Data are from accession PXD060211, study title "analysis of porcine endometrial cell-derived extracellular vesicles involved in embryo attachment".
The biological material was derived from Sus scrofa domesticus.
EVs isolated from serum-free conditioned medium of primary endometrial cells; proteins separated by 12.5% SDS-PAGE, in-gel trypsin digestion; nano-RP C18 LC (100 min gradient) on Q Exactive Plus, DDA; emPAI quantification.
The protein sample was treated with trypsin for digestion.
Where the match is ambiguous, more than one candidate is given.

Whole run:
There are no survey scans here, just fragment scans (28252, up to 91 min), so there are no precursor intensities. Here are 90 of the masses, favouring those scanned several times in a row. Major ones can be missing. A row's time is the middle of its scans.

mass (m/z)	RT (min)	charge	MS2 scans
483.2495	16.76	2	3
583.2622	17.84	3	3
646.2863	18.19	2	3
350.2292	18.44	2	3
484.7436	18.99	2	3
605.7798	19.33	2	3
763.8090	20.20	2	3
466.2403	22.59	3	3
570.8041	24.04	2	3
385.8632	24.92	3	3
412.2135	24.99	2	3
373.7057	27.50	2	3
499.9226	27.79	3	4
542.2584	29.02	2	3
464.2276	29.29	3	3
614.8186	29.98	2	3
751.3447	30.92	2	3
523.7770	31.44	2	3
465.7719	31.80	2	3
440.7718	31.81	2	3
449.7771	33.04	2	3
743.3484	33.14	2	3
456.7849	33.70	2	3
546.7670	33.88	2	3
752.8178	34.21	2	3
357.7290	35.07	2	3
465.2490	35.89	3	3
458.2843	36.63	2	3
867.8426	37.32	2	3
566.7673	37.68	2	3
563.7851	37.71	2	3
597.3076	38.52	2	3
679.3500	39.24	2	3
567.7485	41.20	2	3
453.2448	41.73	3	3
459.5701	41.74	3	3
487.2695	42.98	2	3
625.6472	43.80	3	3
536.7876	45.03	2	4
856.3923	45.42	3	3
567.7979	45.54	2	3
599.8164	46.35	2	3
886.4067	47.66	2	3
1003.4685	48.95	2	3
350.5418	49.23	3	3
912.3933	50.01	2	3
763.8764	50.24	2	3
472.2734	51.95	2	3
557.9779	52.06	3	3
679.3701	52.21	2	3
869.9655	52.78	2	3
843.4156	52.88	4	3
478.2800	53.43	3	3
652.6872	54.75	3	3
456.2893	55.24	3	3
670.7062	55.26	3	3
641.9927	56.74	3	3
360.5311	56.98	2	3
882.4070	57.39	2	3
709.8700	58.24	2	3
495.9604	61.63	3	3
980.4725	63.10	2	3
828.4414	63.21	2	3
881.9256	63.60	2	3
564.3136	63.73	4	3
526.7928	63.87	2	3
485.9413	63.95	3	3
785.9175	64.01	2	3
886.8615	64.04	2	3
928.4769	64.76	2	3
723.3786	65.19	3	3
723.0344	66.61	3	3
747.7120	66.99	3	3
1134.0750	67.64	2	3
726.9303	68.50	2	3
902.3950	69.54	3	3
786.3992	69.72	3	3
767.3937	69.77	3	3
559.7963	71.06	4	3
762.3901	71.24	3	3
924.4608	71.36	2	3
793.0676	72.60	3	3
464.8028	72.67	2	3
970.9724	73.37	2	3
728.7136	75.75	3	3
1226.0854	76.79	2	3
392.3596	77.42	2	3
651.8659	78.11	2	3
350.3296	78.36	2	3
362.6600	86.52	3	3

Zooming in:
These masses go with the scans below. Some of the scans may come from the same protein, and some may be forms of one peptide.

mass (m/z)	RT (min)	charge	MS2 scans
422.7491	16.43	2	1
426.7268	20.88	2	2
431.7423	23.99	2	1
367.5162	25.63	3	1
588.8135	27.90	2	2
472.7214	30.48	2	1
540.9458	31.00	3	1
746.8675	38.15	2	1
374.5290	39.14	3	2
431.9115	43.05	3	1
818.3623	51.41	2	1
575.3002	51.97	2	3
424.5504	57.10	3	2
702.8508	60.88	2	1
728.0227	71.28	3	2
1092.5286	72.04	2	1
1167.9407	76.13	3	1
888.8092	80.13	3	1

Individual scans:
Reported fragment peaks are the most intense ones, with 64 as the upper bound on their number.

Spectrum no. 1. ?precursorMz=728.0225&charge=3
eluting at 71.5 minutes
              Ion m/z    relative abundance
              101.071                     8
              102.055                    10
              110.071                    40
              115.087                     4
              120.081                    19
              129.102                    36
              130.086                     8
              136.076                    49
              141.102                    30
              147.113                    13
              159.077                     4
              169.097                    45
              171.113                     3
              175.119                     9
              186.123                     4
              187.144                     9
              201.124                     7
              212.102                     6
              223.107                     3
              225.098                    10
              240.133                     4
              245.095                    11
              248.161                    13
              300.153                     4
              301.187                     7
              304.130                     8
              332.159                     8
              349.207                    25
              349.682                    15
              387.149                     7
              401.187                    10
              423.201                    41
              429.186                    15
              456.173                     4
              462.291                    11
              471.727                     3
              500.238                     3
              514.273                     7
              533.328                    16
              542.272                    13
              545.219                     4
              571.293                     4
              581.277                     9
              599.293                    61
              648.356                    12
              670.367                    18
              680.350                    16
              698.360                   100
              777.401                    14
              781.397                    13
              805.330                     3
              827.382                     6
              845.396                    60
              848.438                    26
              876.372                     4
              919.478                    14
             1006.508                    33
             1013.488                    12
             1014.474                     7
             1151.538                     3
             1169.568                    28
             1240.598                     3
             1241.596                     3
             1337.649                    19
Assignment: HSGFLGVM(ox)PAYSAAEDALTTK
Certainty: near certain
Fragment matches: 147.11 y1; 248.16 y2; 349.21 y3; 462.29 y4; 533.33 y5; 648.36 y6; 777.40 y7; 848.44 y8; 919.48 y9; 1006.51 y10; 1169.57 y11; 1240.60 y12; 1337.65 y13; 225.10 b2; 429.19 b4; 542.27 b5; 599.29 b6; 300.15 b6++; 698.36 b7; 349.68 b7++; 845.40 b8; 423.20 b8++; 471.73 b9++; 1013.49 b10; 129.10 y1-H2O; 130.09 y1-NH3; 1014.47 y20-NH3++; 581.28 b6-H2O; 680.35 b7-H2O; 781.40 b8-CH4SO; 827.38 b8-H2O; 514.27 a5; 670.37 a7; 141.10 internal PA-CO; 159.08 internal SA; 169.10 internal PA; 171.11 internal LG; 245.10 internal M(ox)P; 304.13 internal GVM(ox); 332.16 internal PAY; 387.15 internal AAED; 401.19 internal GVM(ox)P; 102.06 imm E; 110.07 imm H; 120.08 imm F; 136.08 imm Y; 1241.60 y12 isotope

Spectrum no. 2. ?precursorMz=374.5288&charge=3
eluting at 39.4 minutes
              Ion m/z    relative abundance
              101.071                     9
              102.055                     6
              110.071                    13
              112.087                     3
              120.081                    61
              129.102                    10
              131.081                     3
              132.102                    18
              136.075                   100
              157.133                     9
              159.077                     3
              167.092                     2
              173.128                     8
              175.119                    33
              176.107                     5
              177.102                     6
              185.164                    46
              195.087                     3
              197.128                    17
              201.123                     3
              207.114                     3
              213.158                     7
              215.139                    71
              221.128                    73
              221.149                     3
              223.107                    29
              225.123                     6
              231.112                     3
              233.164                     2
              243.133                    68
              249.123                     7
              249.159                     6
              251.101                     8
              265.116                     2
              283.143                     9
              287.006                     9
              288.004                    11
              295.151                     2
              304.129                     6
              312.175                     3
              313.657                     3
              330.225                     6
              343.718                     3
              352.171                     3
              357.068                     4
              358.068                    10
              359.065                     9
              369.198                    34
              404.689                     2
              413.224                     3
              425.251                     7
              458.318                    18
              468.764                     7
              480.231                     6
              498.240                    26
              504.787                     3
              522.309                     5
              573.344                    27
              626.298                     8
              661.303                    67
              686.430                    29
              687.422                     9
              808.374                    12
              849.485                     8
Assignment: LVTFYEGHR
Certainty: near certain
Fragment matches: 175.12 y1; 312.18 y2; 369.20 y3; 498.24 y4; 661.30 y5; 808.37 y6; 404.69 y6++; 213.16 b2; 295.15 y2-NH3; 352.17 y3-NH3; 480.23 y4-H2O; 185.16 a2; 167.09 internal GH-CO; 173.13 internal VT-CO; 195.09 internal GH; 201.12 internal VT; 221.13 internal TF-CO; 231.11 internal TF-H2O; 249.12 internal TF; 102.06 imm E; 110.07 imm H; 112.09 imm R-NH3; 120.08 imm F; 136.08 imm Y

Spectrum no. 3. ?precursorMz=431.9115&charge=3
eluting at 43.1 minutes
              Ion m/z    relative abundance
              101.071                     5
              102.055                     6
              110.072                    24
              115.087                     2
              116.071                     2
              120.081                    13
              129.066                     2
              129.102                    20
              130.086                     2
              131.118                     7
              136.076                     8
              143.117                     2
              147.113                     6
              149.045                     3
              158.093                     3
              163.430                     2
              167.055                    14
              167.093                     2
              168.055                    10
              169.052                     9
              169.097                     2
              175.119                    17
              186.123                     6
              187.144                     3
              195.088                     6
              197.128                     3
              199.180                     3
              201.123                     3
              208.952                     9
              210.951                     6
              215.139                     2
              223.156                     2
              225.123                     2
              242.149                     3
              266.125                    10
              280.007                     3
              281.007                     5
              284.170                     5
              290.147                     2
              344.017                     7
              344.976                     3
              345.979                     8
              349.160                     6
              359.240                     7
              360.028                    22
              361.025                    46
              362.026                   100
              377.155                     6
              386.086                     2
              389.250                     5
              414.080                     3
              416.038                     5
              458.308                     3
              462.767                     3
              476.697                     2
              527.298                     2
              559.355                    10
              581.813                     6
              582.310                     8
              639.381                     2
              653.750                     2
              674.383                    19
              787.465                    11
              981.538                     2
Assignment: IQAGHIDAVTLR
Certainty: very likely
Fragment matches: 175.12 y1; 389.25 y3; 559.36 y5; 674.38 y6; 787.47 y7; 462.77 y8++; 981.54 y9; 242.15 b2; 158.09 y1-NH3; 186.12 y3-H2O++; 581.81 y11-H2O++; 582.31 y11-NH3++; 225.12 b2-NH3; 266.13 internal AGH; 101.07 imm Q; 110.07 imm H

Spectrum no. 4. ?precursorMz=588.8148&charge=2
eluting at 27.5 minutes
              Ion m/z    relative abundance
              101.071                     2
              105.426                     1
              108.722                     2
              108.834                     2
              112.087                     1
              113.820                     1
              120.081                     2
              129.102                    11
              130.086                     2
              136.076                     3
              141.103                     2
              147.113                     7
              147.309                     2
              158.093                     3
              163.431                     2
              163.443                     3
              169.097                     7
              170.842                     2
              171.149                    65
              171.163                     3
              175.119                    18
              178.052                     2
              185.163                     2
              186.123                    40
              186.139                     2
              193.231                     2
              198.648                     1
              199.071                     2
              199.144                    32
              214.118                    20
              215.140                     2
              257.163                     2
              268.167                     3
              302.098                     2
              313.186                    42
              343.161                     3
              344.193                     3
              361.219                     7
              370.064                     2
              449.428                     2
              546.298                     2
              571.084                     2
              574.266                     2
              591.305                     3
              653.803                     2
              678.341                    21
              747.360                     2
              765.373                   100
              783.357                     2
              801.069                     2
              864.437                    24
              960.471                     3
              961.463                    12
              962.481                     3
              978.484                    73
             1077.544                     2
Assignment: VVNVSSTESVR
Certainty: near certain
Fragment matches: 175.12 y1; 361.22 y3; 591.31 y5; 678.34 y6; 765.37 y7; 864.44 y8; 978.48 y9; 1077.54 y10; 199.14 b2; 313.19 b3; 158.09 y1-NH3; 257.16 y2-NH3; 344.19 y3-NH3; 747.36 y7-H2O; 960.47 y9-H2O; 961.46 y9-NH3; 171.15 a2; 186.12 internal VN-CO; 214.12 internal VN; 112.09 imm R-NH3

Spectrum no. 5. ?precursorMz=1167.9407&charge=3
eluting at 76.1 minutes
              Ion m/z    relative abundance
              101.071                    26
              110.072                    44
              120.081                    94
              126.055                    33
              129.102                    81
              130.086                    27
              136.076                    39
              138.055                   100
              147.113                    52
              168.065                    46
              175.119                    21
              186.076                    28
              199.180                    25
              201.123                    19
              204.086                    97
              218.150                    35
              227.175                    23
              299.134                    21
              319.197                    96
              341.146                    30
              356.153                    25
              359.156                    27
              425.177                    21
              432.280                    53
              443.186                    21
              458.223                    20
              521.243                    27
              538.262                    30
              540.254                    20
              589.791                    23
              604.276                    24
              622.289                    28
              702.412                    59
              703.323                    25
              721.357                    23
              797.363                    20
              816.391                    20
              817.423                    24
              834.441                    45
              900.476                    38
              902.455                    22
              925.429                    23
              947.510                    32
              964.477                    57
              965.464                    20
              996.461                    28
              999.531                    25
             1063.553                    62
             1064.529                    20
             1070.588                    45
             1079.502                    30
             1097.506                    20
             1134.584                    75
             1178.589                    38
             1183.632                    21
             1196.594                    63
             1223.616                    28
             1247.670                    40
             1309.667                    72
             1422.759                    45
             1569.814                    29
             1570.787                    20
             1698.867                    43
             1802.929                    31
Assignment: STSTVPSHQATVLLFEPSNGSLLAVM(ox)DGNVITAK as its M+1 isotope
Certainty: likely
Competing matches: STSTVPSHQATVLLFEPSN(deam)GSLLAVM(ox)DGNVITAK (long shot)
A deamidated peptide is hard to tell from a heavier isotope of the unmodified one.
Fragment matches, taking the likeliest candidate: 147.11 y1; 218.15 y2; 319.20 y3; 432.28 y4; 702.41 y7; 964.48 y9; 1063.55 y10; 1134.58 y11; 1247.67 y12; 1802.93 y18; 925.43 b9; 996.46 b10; 1097.51 b11; 1196.59 b12; 1309.67 b13; 1422.76 b14; 1569.81 b15; 1698.87 b16; 129.10 y1-H2O; 130.09 y1-NH3; 201.12 y2-NH3; 900.48 y9-CH4SO; 1070.59 y11-CH4SO; 359.16 b4-H2O; 458.22 b5-H2O; 1079.50 b11-H2O; 540.25 b11-H2O++; 1178.59 b12-H2O; 589.79 b12-H2O++; 199.18 internal LL-CO; 227.18 internal LL; 299.13 internal PSN; 356.15 internal PSNG; 443.19 internal PSNGS; 521.24 internal PSHQA; 622.29 internal PSHQAT; 101.07 imm Q; 110.07 imm H; 120.08 imm F

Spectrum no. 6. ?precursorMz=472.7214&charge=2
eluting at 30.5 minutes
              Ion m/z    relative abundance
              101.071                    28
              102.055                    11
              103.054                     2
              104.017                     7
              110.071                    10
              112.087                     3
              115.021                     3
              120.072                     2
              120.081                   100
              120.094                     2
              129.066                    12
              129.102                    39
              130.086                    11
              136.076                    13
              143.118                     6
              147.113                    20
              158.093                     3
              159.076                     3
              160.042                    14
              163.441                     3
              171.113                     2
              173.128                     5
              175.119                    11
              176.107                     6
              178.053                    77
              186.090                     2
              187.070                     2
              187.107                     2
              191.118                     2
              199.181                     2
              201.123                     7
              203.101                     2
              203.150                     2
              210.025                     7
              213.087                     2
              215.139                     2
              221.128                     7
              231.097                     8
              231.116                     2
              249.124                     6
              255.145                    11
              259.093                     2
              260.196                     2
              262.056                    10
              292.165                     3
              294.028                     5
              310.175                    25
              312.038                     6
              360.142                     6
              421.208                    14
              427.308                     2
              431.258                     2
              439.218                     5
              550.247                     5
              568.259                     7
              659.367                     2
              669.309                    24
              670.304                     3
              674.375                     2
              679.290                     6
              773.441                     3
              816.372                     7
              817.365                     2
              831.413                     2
Assignment: GAFTEEYK
Certainty: near certain
Fragment matches: 147.11 y1; 310.18 y2; 439.22 y3; 568.26 y4; 669.31 y5; 816.37 y6; 129.07 b2; 129.10 y1-H2O; 130.09 y1-NH3; 292.17 y2-H2O; 421.21 y3-H2O; 550.25 y4-H2O; 101.07 a2; 203.10 internal TE-CO; 213.09 internal TE-H2O; 221.13 internal FT-CO; 231.10 internal TE; 249.12 internal FT; 259.09 internal EE; 360.14 internal TEE; 102.06 imm E; 120.08 imm F; 136.08 imm Y

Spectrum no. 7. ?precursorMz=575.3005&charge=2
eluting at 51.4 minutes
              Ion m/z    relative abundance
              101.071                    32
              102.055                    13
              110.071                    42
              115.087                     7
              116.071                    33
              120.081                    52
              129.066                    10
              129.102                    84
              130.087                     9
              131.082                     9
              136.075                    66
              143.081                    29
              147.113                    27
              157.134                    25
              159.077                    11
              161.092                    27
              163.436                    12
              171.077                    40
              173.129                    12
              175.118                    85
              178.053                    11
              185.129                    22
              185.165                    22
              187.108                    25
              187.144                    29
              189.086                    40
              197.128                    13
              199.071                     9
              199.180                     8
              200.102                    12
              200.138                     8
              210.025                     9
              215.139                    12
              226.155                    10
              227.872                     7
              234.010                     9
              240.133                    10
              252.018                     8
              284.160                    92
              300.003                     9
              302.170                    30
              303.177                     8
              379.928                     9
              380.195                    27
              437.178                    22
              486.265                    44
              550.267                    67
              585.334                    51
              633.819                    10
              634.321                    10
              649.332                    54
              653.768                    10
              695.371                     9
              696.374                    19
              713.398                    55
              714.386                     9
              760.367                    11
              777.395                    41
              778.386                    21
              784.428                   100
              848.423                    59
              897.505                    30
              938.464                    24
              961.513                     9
Assignment: STLAQVIM(ox)DR
Certainty: near certain
Fragment matches: 175.12 y1; 437.18 y3; 550.27 y4; 649.33 y5; 777.40 y6; 848.42 y7; 961.51 y8; 189.09 b2; 302.17 b3; 486.27 y4-CH4SO; 585.33 y5-CH4SO; 760.37 y6-NH3; 380.20 y6-H2O++; 784.43 y7-CH4SO; 171.08 b2-H2O; 284.16 b3-H2O; 161.09 a2; 101.07 imm Q

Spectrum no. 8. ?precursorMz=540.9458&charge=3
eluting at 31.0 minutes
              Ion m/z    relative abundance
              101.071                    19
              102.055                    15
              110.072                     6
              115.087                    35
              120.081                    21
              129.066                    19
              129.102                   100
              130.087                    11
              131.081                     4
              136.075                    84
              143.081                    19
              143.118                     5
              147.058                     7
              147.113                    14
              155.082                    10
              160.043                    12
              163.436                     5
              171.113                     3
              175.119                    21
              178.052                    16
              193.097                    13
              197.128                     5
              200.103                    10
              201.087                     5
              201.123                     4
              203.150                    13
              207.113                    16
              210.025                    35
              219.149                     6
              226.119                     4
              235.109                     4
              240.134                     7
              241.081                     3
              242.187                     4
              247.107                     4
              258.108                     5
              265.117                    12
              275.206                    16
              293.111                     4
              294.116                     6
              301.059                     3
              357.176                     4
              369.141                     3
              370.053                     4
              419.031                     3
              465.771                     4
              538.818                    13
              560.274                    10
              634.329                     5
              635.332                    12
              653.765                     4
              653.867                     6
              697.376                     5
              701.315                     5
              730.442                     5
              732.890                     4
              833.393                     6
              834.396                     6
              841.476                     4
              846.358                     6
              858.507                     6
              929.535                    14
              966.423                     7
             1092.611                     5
Assignment: AAGAEEYAQQEVVKK
Certainty: near certain
Fragment matches: 147.11 y1; 275.21 y2; 730.44 y6; 858.51 y7; 929.54 y8; 1092.61 y9; 143.08 b2; 200.10 b3; 129.10 y1-H2O; 130.09 y1-NH3; 841.48 y7-NH3; 115.09 a2; 258.11 internal GAE; 357.18 internal QEV; 101.07 imm Q; 102.06 imm E; 136.08 imm Y

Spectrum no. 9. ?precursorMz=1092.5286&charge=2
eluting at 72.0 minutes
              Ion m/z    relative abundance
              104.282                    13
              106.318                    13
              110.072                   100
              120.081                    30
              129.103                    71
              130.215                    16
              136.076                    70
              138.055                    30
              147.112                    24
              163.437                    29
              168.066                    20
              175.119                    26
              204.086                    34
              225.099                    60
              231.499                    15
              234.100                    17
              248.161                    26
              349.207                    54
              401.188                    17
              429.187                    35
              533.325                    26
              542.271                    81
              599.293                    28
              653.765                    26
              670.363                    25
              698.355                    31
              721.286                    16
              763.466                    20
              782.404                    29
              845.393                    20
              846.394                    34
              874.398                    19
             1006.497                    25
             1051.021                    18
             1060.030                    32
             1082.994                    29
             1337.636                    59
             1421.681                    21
Assignment: HSGFLGVM(ox)PAYSAAEDALTTK as its M+2 isotope
Certainty: near certain
Fragment matches: 147.11 y1; 248.16 y2; 349.21 y3; 533.33 y5; 1006.50 y10; 1337.64 y13; 225.10 b2; 429.19 b4; 542.27 b5; 599.29 b6; 698.36 b7; 845.39 b8; 129.10 y1-H2O; 401.19 a4; 670.36 a7; 1082.99 p-NH3++; 110.07 imm H; 120.08 imm F; 136.08 imm Y; 846.39 b8 isotope

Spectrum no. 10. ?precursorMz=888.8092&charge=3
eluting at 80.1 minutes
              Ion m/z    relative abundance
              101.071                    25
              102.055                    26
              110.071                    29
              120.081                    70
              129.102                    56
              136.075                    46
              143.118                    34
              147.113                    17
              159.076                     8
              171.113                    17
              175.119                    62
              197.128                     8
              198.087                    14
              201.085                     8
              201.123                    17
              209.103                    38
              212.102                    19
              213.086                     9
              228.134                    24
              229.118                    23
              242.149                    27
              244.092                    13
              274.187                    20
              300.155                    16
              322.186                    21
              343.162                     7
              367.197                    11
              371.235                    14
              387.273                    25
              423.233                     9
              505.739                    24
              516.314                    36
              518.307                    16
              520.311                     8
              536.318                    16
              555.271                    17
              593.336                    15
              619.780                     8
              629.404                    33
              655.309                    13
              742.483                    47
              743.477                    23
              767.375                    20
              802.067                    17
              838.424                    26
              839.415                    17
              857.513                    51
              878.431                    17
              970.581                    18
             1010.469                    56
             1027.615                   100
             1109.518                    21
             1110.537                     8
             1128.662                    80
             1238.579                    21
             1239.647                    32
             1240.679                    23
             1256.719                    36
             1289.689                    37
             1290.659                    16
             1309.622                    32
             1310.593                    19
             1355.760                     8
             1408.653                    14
Assignment: AHITLGC[+71.0371]AGDVEAVQTGLDLLEIVR
Certainty: very likely
Fragment matches: 175.12 y1; 274.19 y2; 387.27 y3; 516.31 y4; 629.40 y5; 742.48 y6; 857.51 y7; 970.58 y8; 1027.62 y9; 1128.66 y10; 1256.72 y11; 209.10 b2; 322.19 b3; 423.23 b4; 536.32 b5; 593.34 b6; 838.42 b8; 1010.47 b10; 505.74 b10++; 555.27 b11++; 1238.58 b12; 1309.62 b13; 655.31 b13++; 518.31 b5-H2O; 143.12 internal LG-CO; 159.08 internal TG; 171.11 internal LG; 201.09 internal EA; 201.12 internal VE-CO; 228.13 internal VQ; 229.12 internal VE; 244.09 internal AGD; 300.16 internal VEA; 343.16 internal AGDV; 101.07 imm Q; 102.06 imm E; 110.07 imm H

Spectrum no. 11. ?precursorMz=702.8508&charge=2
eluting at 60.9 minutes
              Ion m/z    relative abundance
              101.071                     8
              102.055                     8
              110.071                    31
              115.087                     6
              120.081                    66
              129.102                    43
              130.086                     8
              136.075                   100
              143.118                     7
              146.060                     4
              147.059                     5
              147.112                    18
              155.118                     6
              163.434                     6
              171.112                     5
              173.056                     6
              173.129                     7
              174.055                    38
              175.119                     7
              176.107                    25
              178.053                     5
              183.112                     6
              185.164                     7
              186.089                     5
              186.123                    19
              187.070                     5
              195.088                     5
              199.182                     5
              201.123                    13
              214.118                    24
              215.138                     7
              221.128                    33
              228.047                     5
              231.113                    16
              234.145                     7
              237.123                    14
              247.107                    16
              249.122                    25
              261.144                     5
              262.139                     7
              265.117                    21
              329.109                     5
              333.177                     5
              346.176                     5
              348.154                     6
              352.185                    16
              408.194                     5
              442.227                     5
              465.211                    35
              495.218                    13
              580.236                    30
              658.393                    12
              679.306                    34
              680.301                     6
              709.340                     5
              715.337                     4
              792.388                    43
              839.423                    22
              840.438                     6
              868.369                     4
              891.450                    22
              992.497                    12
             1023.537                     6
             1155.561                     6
Assignment: FTYTVLVDGC[+71.0371]SK as its M+1 isotope
Certainty: very likely
Fragment matches: 147.11 y1; 234.15 y2; 408.19 y3; 465.21 y4; 580.24 y5; 679.31 y6; 792.39 y7; 891.45 y8; 992.50 y9; 1155.56 y10; 249.12 b2; 129.10 y1-H2O; 130.09 y1-NH3; 231.11 b2-H2O; 495.22 b4-H2O; 221.13 a2; 173.06 internal DG; 173.13 internal TV-CO; 183.11 internal TV-H2O; 201.12 internal TV; 237.12 internal TY-CO; 247.11 internal TY-H2O; 265.12 internal TY; 120.08 imm F; 136.08 imm Y

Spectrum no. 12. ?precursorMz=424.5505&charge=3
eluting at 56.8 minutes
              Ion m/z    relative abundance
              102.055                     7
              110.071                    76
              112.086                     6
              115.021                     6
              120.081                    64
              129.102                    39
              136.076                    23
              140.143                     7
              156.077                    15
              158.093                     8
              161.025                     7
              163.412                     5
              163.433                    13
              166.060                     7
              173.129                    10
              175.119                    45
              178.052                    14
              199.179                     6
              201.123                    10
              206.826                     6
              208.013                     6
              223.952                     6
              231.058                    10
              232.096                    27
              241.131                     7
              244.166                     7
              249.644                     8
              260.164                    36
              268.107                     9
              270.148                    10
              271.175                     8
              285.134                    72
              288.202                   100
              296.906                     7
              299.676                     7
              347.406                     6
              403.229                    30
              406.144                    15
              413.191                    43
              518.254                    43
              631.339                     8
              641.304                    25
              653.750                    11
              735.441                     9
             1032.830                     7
Assignment: FHQLDIDDLR
Certainty: near certain
Fragment matches: 175.12 y1; 288.20 y2; 403.23 y3; 518.25 y4; 631.34 y5; 285.13 b2; 413.19 b3; 641.30 b5; 158.09 y1-NH3; 271.18 y2-NH3; 110.07 imm H; 112.09 imm R-NH3; 120.08 imm F

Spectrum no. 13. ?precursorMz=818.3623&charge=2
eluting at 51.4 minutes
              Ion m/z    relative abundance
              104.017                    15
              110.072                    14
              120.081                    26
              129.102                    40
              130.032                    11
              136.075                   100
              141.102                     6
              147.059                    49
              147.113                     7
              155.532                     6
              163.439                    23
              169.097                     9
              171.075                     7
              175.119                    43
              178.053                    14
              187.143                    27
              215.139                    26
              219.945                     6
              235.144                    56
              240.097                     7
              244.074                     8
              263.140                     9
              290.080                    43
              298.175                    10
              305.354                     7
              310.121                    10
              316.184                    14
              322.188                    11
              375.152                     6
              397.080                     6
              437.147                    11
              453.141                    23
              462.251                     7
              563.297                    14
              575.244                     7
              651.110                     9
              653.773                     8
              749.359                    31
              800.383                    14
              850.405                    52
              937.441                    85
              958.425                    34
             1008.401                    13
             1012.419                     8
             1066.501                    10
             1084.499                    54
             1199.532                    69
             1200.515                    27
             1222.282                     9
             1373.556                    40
Assignment: VYC[+71.0371]DFSTGETC[+71.0371]IR
Certainty: very likely
Fragment matches: 175.12 y1; 462.25 y3; 563.30 y4; 749.36 y6; 850.41 y7; 937.44 y8; 1084.50 y9; 1199.53 y10; 263.14 b2; 1066.50 y9-H2O; 235.14 a2; 290.08 internal C[+71.0371]D; 375.15 internal STGE; 437.15 internal C[+71.0371]DF; 453.14 internal YC[+71.0371]D; 120.08 imm F; 136.08 imm Y

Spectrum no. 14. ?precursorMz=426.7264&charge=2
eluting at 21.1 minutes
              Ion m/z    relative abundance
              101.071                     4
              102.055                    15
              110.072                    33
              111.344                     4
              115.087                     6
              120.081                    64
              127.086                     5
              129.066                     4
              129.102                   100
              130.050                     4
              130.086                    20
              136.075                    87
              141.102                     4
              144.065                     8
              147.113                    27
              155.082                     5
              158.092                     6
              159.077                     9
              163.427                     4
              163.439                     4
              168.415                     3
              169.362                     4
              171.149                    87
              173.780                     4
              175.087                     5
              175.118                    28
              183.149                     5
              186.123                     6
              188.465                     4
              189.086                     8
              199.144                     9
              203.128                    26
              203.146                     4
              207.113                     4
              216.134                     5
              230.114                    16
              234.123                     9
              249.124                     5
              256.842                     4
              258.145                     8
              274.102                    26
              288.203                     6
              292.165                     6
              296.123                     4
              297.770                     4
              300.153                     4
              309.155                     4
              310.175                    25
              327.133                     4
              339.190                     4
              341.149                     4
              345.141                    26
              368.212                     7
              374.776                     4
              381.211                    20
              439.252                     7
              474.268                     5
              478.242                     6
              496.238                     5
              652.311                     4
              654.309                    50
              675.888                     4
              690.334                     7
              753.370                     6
Assignment: VVSADAYK
Certainty: near certain
Fragment matches: 147.11 y1; 310.18 y2; 381.21 y3; 496.24 y4; 654.31 y6; 753.37 y7; 199.14 b2; 129.10 y1-H2O; 130.09 y1-NH3; 292.17 y2-H2O; 171.15 a2; 258.15 internal VSA; 274.10 internal SAD; 345.14 internal SADA; 136.08 imm Y

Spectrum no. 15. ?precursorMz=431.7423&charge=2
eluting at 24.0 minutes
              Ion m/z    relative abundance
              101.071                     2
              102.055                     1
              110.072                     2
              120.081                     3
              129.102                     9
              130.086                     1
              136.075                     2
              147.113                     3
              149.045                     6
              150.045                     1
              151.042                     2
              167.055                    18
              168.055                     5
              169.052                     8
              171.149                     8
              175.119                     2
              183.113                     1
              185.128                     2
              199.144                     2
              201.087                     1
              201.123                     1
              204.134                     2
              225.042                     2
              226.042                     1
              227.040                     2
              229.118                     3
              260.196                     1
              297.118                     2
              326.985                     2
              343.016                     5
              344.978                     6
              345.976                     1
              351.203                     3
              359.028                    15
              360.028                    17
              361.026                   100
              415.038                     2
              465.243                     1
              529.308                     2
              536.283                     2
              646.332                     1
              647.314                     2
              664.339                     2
Assignment: VVQANFGK
Certainty: very likely
Fragment matches: 147.11 y1; 204.13 y2; 351.20 y3; 465.24 y4; 536.28 y5; 664.34 y6; 199.14 b2; 129.10 y1-H2O; 130.09 y1-NH3; 647.31 y6-NH3; 171.15 a2; 101.07 imm Q; 120.08 imm F

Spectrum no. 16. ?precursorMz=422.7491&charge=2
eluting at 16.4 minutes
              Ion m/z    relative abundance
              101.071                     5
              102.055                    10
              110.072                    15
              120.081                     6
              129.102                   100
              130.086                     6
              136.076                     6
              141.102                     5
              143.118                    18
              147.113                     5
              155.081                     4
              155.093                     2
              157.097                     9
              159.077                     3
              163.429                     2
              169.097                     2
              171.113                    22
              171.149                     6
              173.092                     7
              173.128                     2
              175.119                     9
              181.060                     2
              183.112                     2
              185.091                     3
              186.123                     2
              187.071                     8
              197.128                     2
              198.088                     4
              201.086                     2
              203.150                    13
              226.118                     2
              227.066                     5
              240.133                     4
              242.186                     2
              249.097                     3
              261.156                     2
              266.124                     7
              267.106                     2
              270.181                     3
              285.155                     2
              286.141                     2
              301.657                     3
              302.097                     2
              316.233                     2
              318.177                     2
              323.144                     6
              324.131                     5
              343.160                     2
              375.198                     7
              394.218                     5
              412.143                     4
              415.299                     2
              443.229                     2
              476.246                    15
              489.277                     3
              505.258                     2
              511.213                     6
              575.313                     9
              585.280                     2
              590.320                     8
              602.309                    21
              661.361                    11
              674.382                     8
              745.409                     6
Assignment: VAVVTGGNK
Certainty: near certain
Fragment matches: 147.11 y1; 261.16 y2; 318.18 y3; 375.20 y4; 476.25 y5; 575.31 y6; 674.38 y7; 171.11 b2; 270.18 b3; 129.10 y1-H2O; 130.09 y1-NH3; 143.12 a2; 242.19 a3

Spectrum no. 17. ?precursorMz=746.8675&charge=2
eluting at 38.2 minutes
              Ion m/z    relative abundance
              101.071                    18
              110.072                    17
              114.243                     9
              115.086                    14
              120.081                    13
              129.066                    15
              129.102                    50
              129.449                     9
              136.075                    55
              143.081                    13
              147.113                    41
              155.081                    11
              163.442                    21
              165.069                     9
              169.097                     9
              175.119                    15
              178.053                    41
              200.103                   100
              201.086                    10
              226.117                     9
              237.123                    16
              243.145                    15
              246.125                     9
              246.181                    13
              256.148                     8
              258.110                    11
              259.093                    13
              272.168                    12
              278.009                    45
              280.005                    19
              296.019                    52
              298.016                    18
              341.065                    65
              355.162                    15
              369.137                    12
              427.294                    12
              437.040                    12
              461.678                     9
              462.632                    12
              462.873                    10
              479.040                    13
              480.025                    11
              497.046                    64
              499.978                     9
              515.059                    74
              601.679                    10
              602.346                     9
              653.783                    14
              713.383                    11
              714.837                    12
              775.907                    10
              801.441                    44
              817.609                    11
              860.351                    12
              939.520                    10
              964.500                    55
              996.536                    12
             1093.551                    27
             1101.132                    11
Compared with scan 8, this peptide measures about 128.10 Da lighter. Shared peaks include scan 8's b2, b3 and y1. Shifted by that mass: scan 8's y6 to 602.35 (y5 here), y8 to 801.44 (y7 here), y9 to 964.50 (y8 here).
Assignment: AAGAEEYAQQEVVK
Certainty: near certain
Fragment matches: 147.11 y1; 246.18 y2; 602.35 y5; 801.44 y7; 964.50 y8; 1093.55 y9; 143.08 b2; 200.10 b3; 129.10 y1-H2O; 713.38 y6-NH3; 115.09 a2; 258.11 internal GAE; 101.07 imm Q; 136.08 imm Y

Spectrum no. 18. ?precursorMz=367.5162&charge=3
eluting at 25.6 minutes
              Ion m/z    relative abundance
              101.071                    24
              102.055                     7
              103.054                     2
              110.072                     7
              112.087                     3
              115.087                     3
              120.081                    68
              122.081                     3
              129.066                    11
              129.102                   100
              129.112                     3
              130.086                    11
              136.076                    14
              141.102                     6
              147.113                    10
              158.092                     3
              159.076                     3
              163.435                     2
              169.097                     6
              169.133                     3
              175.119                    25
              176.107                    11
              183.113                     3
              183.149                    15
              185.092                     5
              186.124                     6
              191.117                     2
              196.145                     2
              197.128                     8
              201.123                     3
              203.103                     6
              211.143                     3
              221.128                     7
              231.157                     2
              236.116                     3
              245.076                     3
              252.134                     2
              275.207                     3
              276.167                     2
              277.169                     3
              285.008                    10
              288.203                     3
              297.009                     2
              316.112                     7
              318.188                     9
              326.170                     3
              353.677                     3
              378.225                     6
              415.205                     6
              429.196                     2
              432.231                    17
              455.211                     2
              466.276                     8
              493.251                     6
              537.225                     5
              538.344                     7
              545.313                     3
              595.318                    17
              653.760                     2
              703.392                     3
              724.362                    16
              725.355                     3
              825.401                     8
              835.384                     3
Against scan 6, the neutral mass is about 156.10 Da heavier. The peaks in common include that scan's b2. Moved by the same mass: scan 6's y2 to 466.28 (y3 here), y3 to 595.32 (y4 here), y4 to 724.36 (y5 here), y5 to 825.40 (y6 here).
Assignment: GAFTEEYKR
Certainty: near certain
Fragment matches: 175.12 y1; 466.28 y3; 595.32 y4; 724.36 y5; 825.40 y6; 129.07 b2; 158.09 y1-NH3; 353.68 y5-H2O++; 101.07 a2; 102.06 imm E; 112.09 imm R-NH3; 120.08 imm F; 129.11 imm R; 136.08 imm Y

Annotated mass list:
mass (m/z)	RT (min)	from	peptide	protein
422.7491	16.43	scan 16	VAVVTGGNK	Carbonyl reductase (NADPH) (A0A481BPQ4)
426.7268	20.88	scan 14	VVSADAYK	CNP
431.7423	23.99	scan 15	VVQANFGK	DHDH
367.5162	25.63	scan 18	GAFTEEYKR	CNP
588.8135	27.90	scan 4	VVNVSSTESVR	Carbonyl reductase (NADPH) (A0A481BPQ4)
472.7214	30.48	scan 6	GAFTEEYK	CNP
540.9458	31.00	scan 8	AAGAEEYAQQEVVKK	CNP
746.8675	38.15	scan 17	AAGAEEYAQQEVVK	CNP
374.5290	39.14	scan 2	LVTFYEGHR	CRYM
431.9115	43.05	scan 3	IQAGHIDAVTLR	MELTF
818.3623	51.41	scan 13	VYC[+71.0371]DFSTGETC[+71.0371]IR	COL1A2
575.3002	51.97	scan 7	STLAQVIM(ox)DR	CNP
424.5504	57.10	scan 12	FHQLDIDDLR	Carbonyl reductase (NADPH) (A0A481BPQ4)
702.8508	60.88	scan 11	FTYTVLVDGC[+71.0371]SK as its M+1 isotope	COL1A2
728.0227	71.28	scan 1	HSGFLGVM(ox)PAYSAAEDALTTK	CRYM
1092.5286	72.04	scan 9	HSGFLGVM(ox)PAYSAAEDALTTK as its M+2 isotope	CRYM
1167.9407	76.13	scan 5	STSTVPSHQATVLLFEPSNGSLLAVM(ox)DGNVITAK as its M+1 isotope (uncertain)	CRYM
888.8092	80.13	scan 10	AHITLGC[+71.0371]AGDVEAVQTGLDLLEIVR	CNP

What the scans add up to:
- Scans 1, 2, 5 and 9: 3 peptides of Ketimine reductase mu-crystallin (CRYM, F1RPC8). These scans cover residues 55-118 of its 314 residues.
- Scans 4, 12 and 16: 3 peptides of Carbonyl reductase (NADPH) (A0A481BPQ4). These scans cover residues 7-15, 59-68 and 135-145 of its 289 residues.
- Scans 6, 7, 8, 10, 14, 17 and 18: 7 peptides of 2',3'-cyclic-nucleotide 3'-phosphodiesterase (CNP, A0A4X1U7M1). These scans cover residues 65-74, 81-88, 95-103, 262-276 and 329-353 of its 421 residues.
- Scans 11 and 13: 2 peptides of Alpha2 chain of type I collagen (COL1A2, A0A1S7J1Y9). These scans cover residues 1193-1205 and 1308-1319 of its 1366 residues.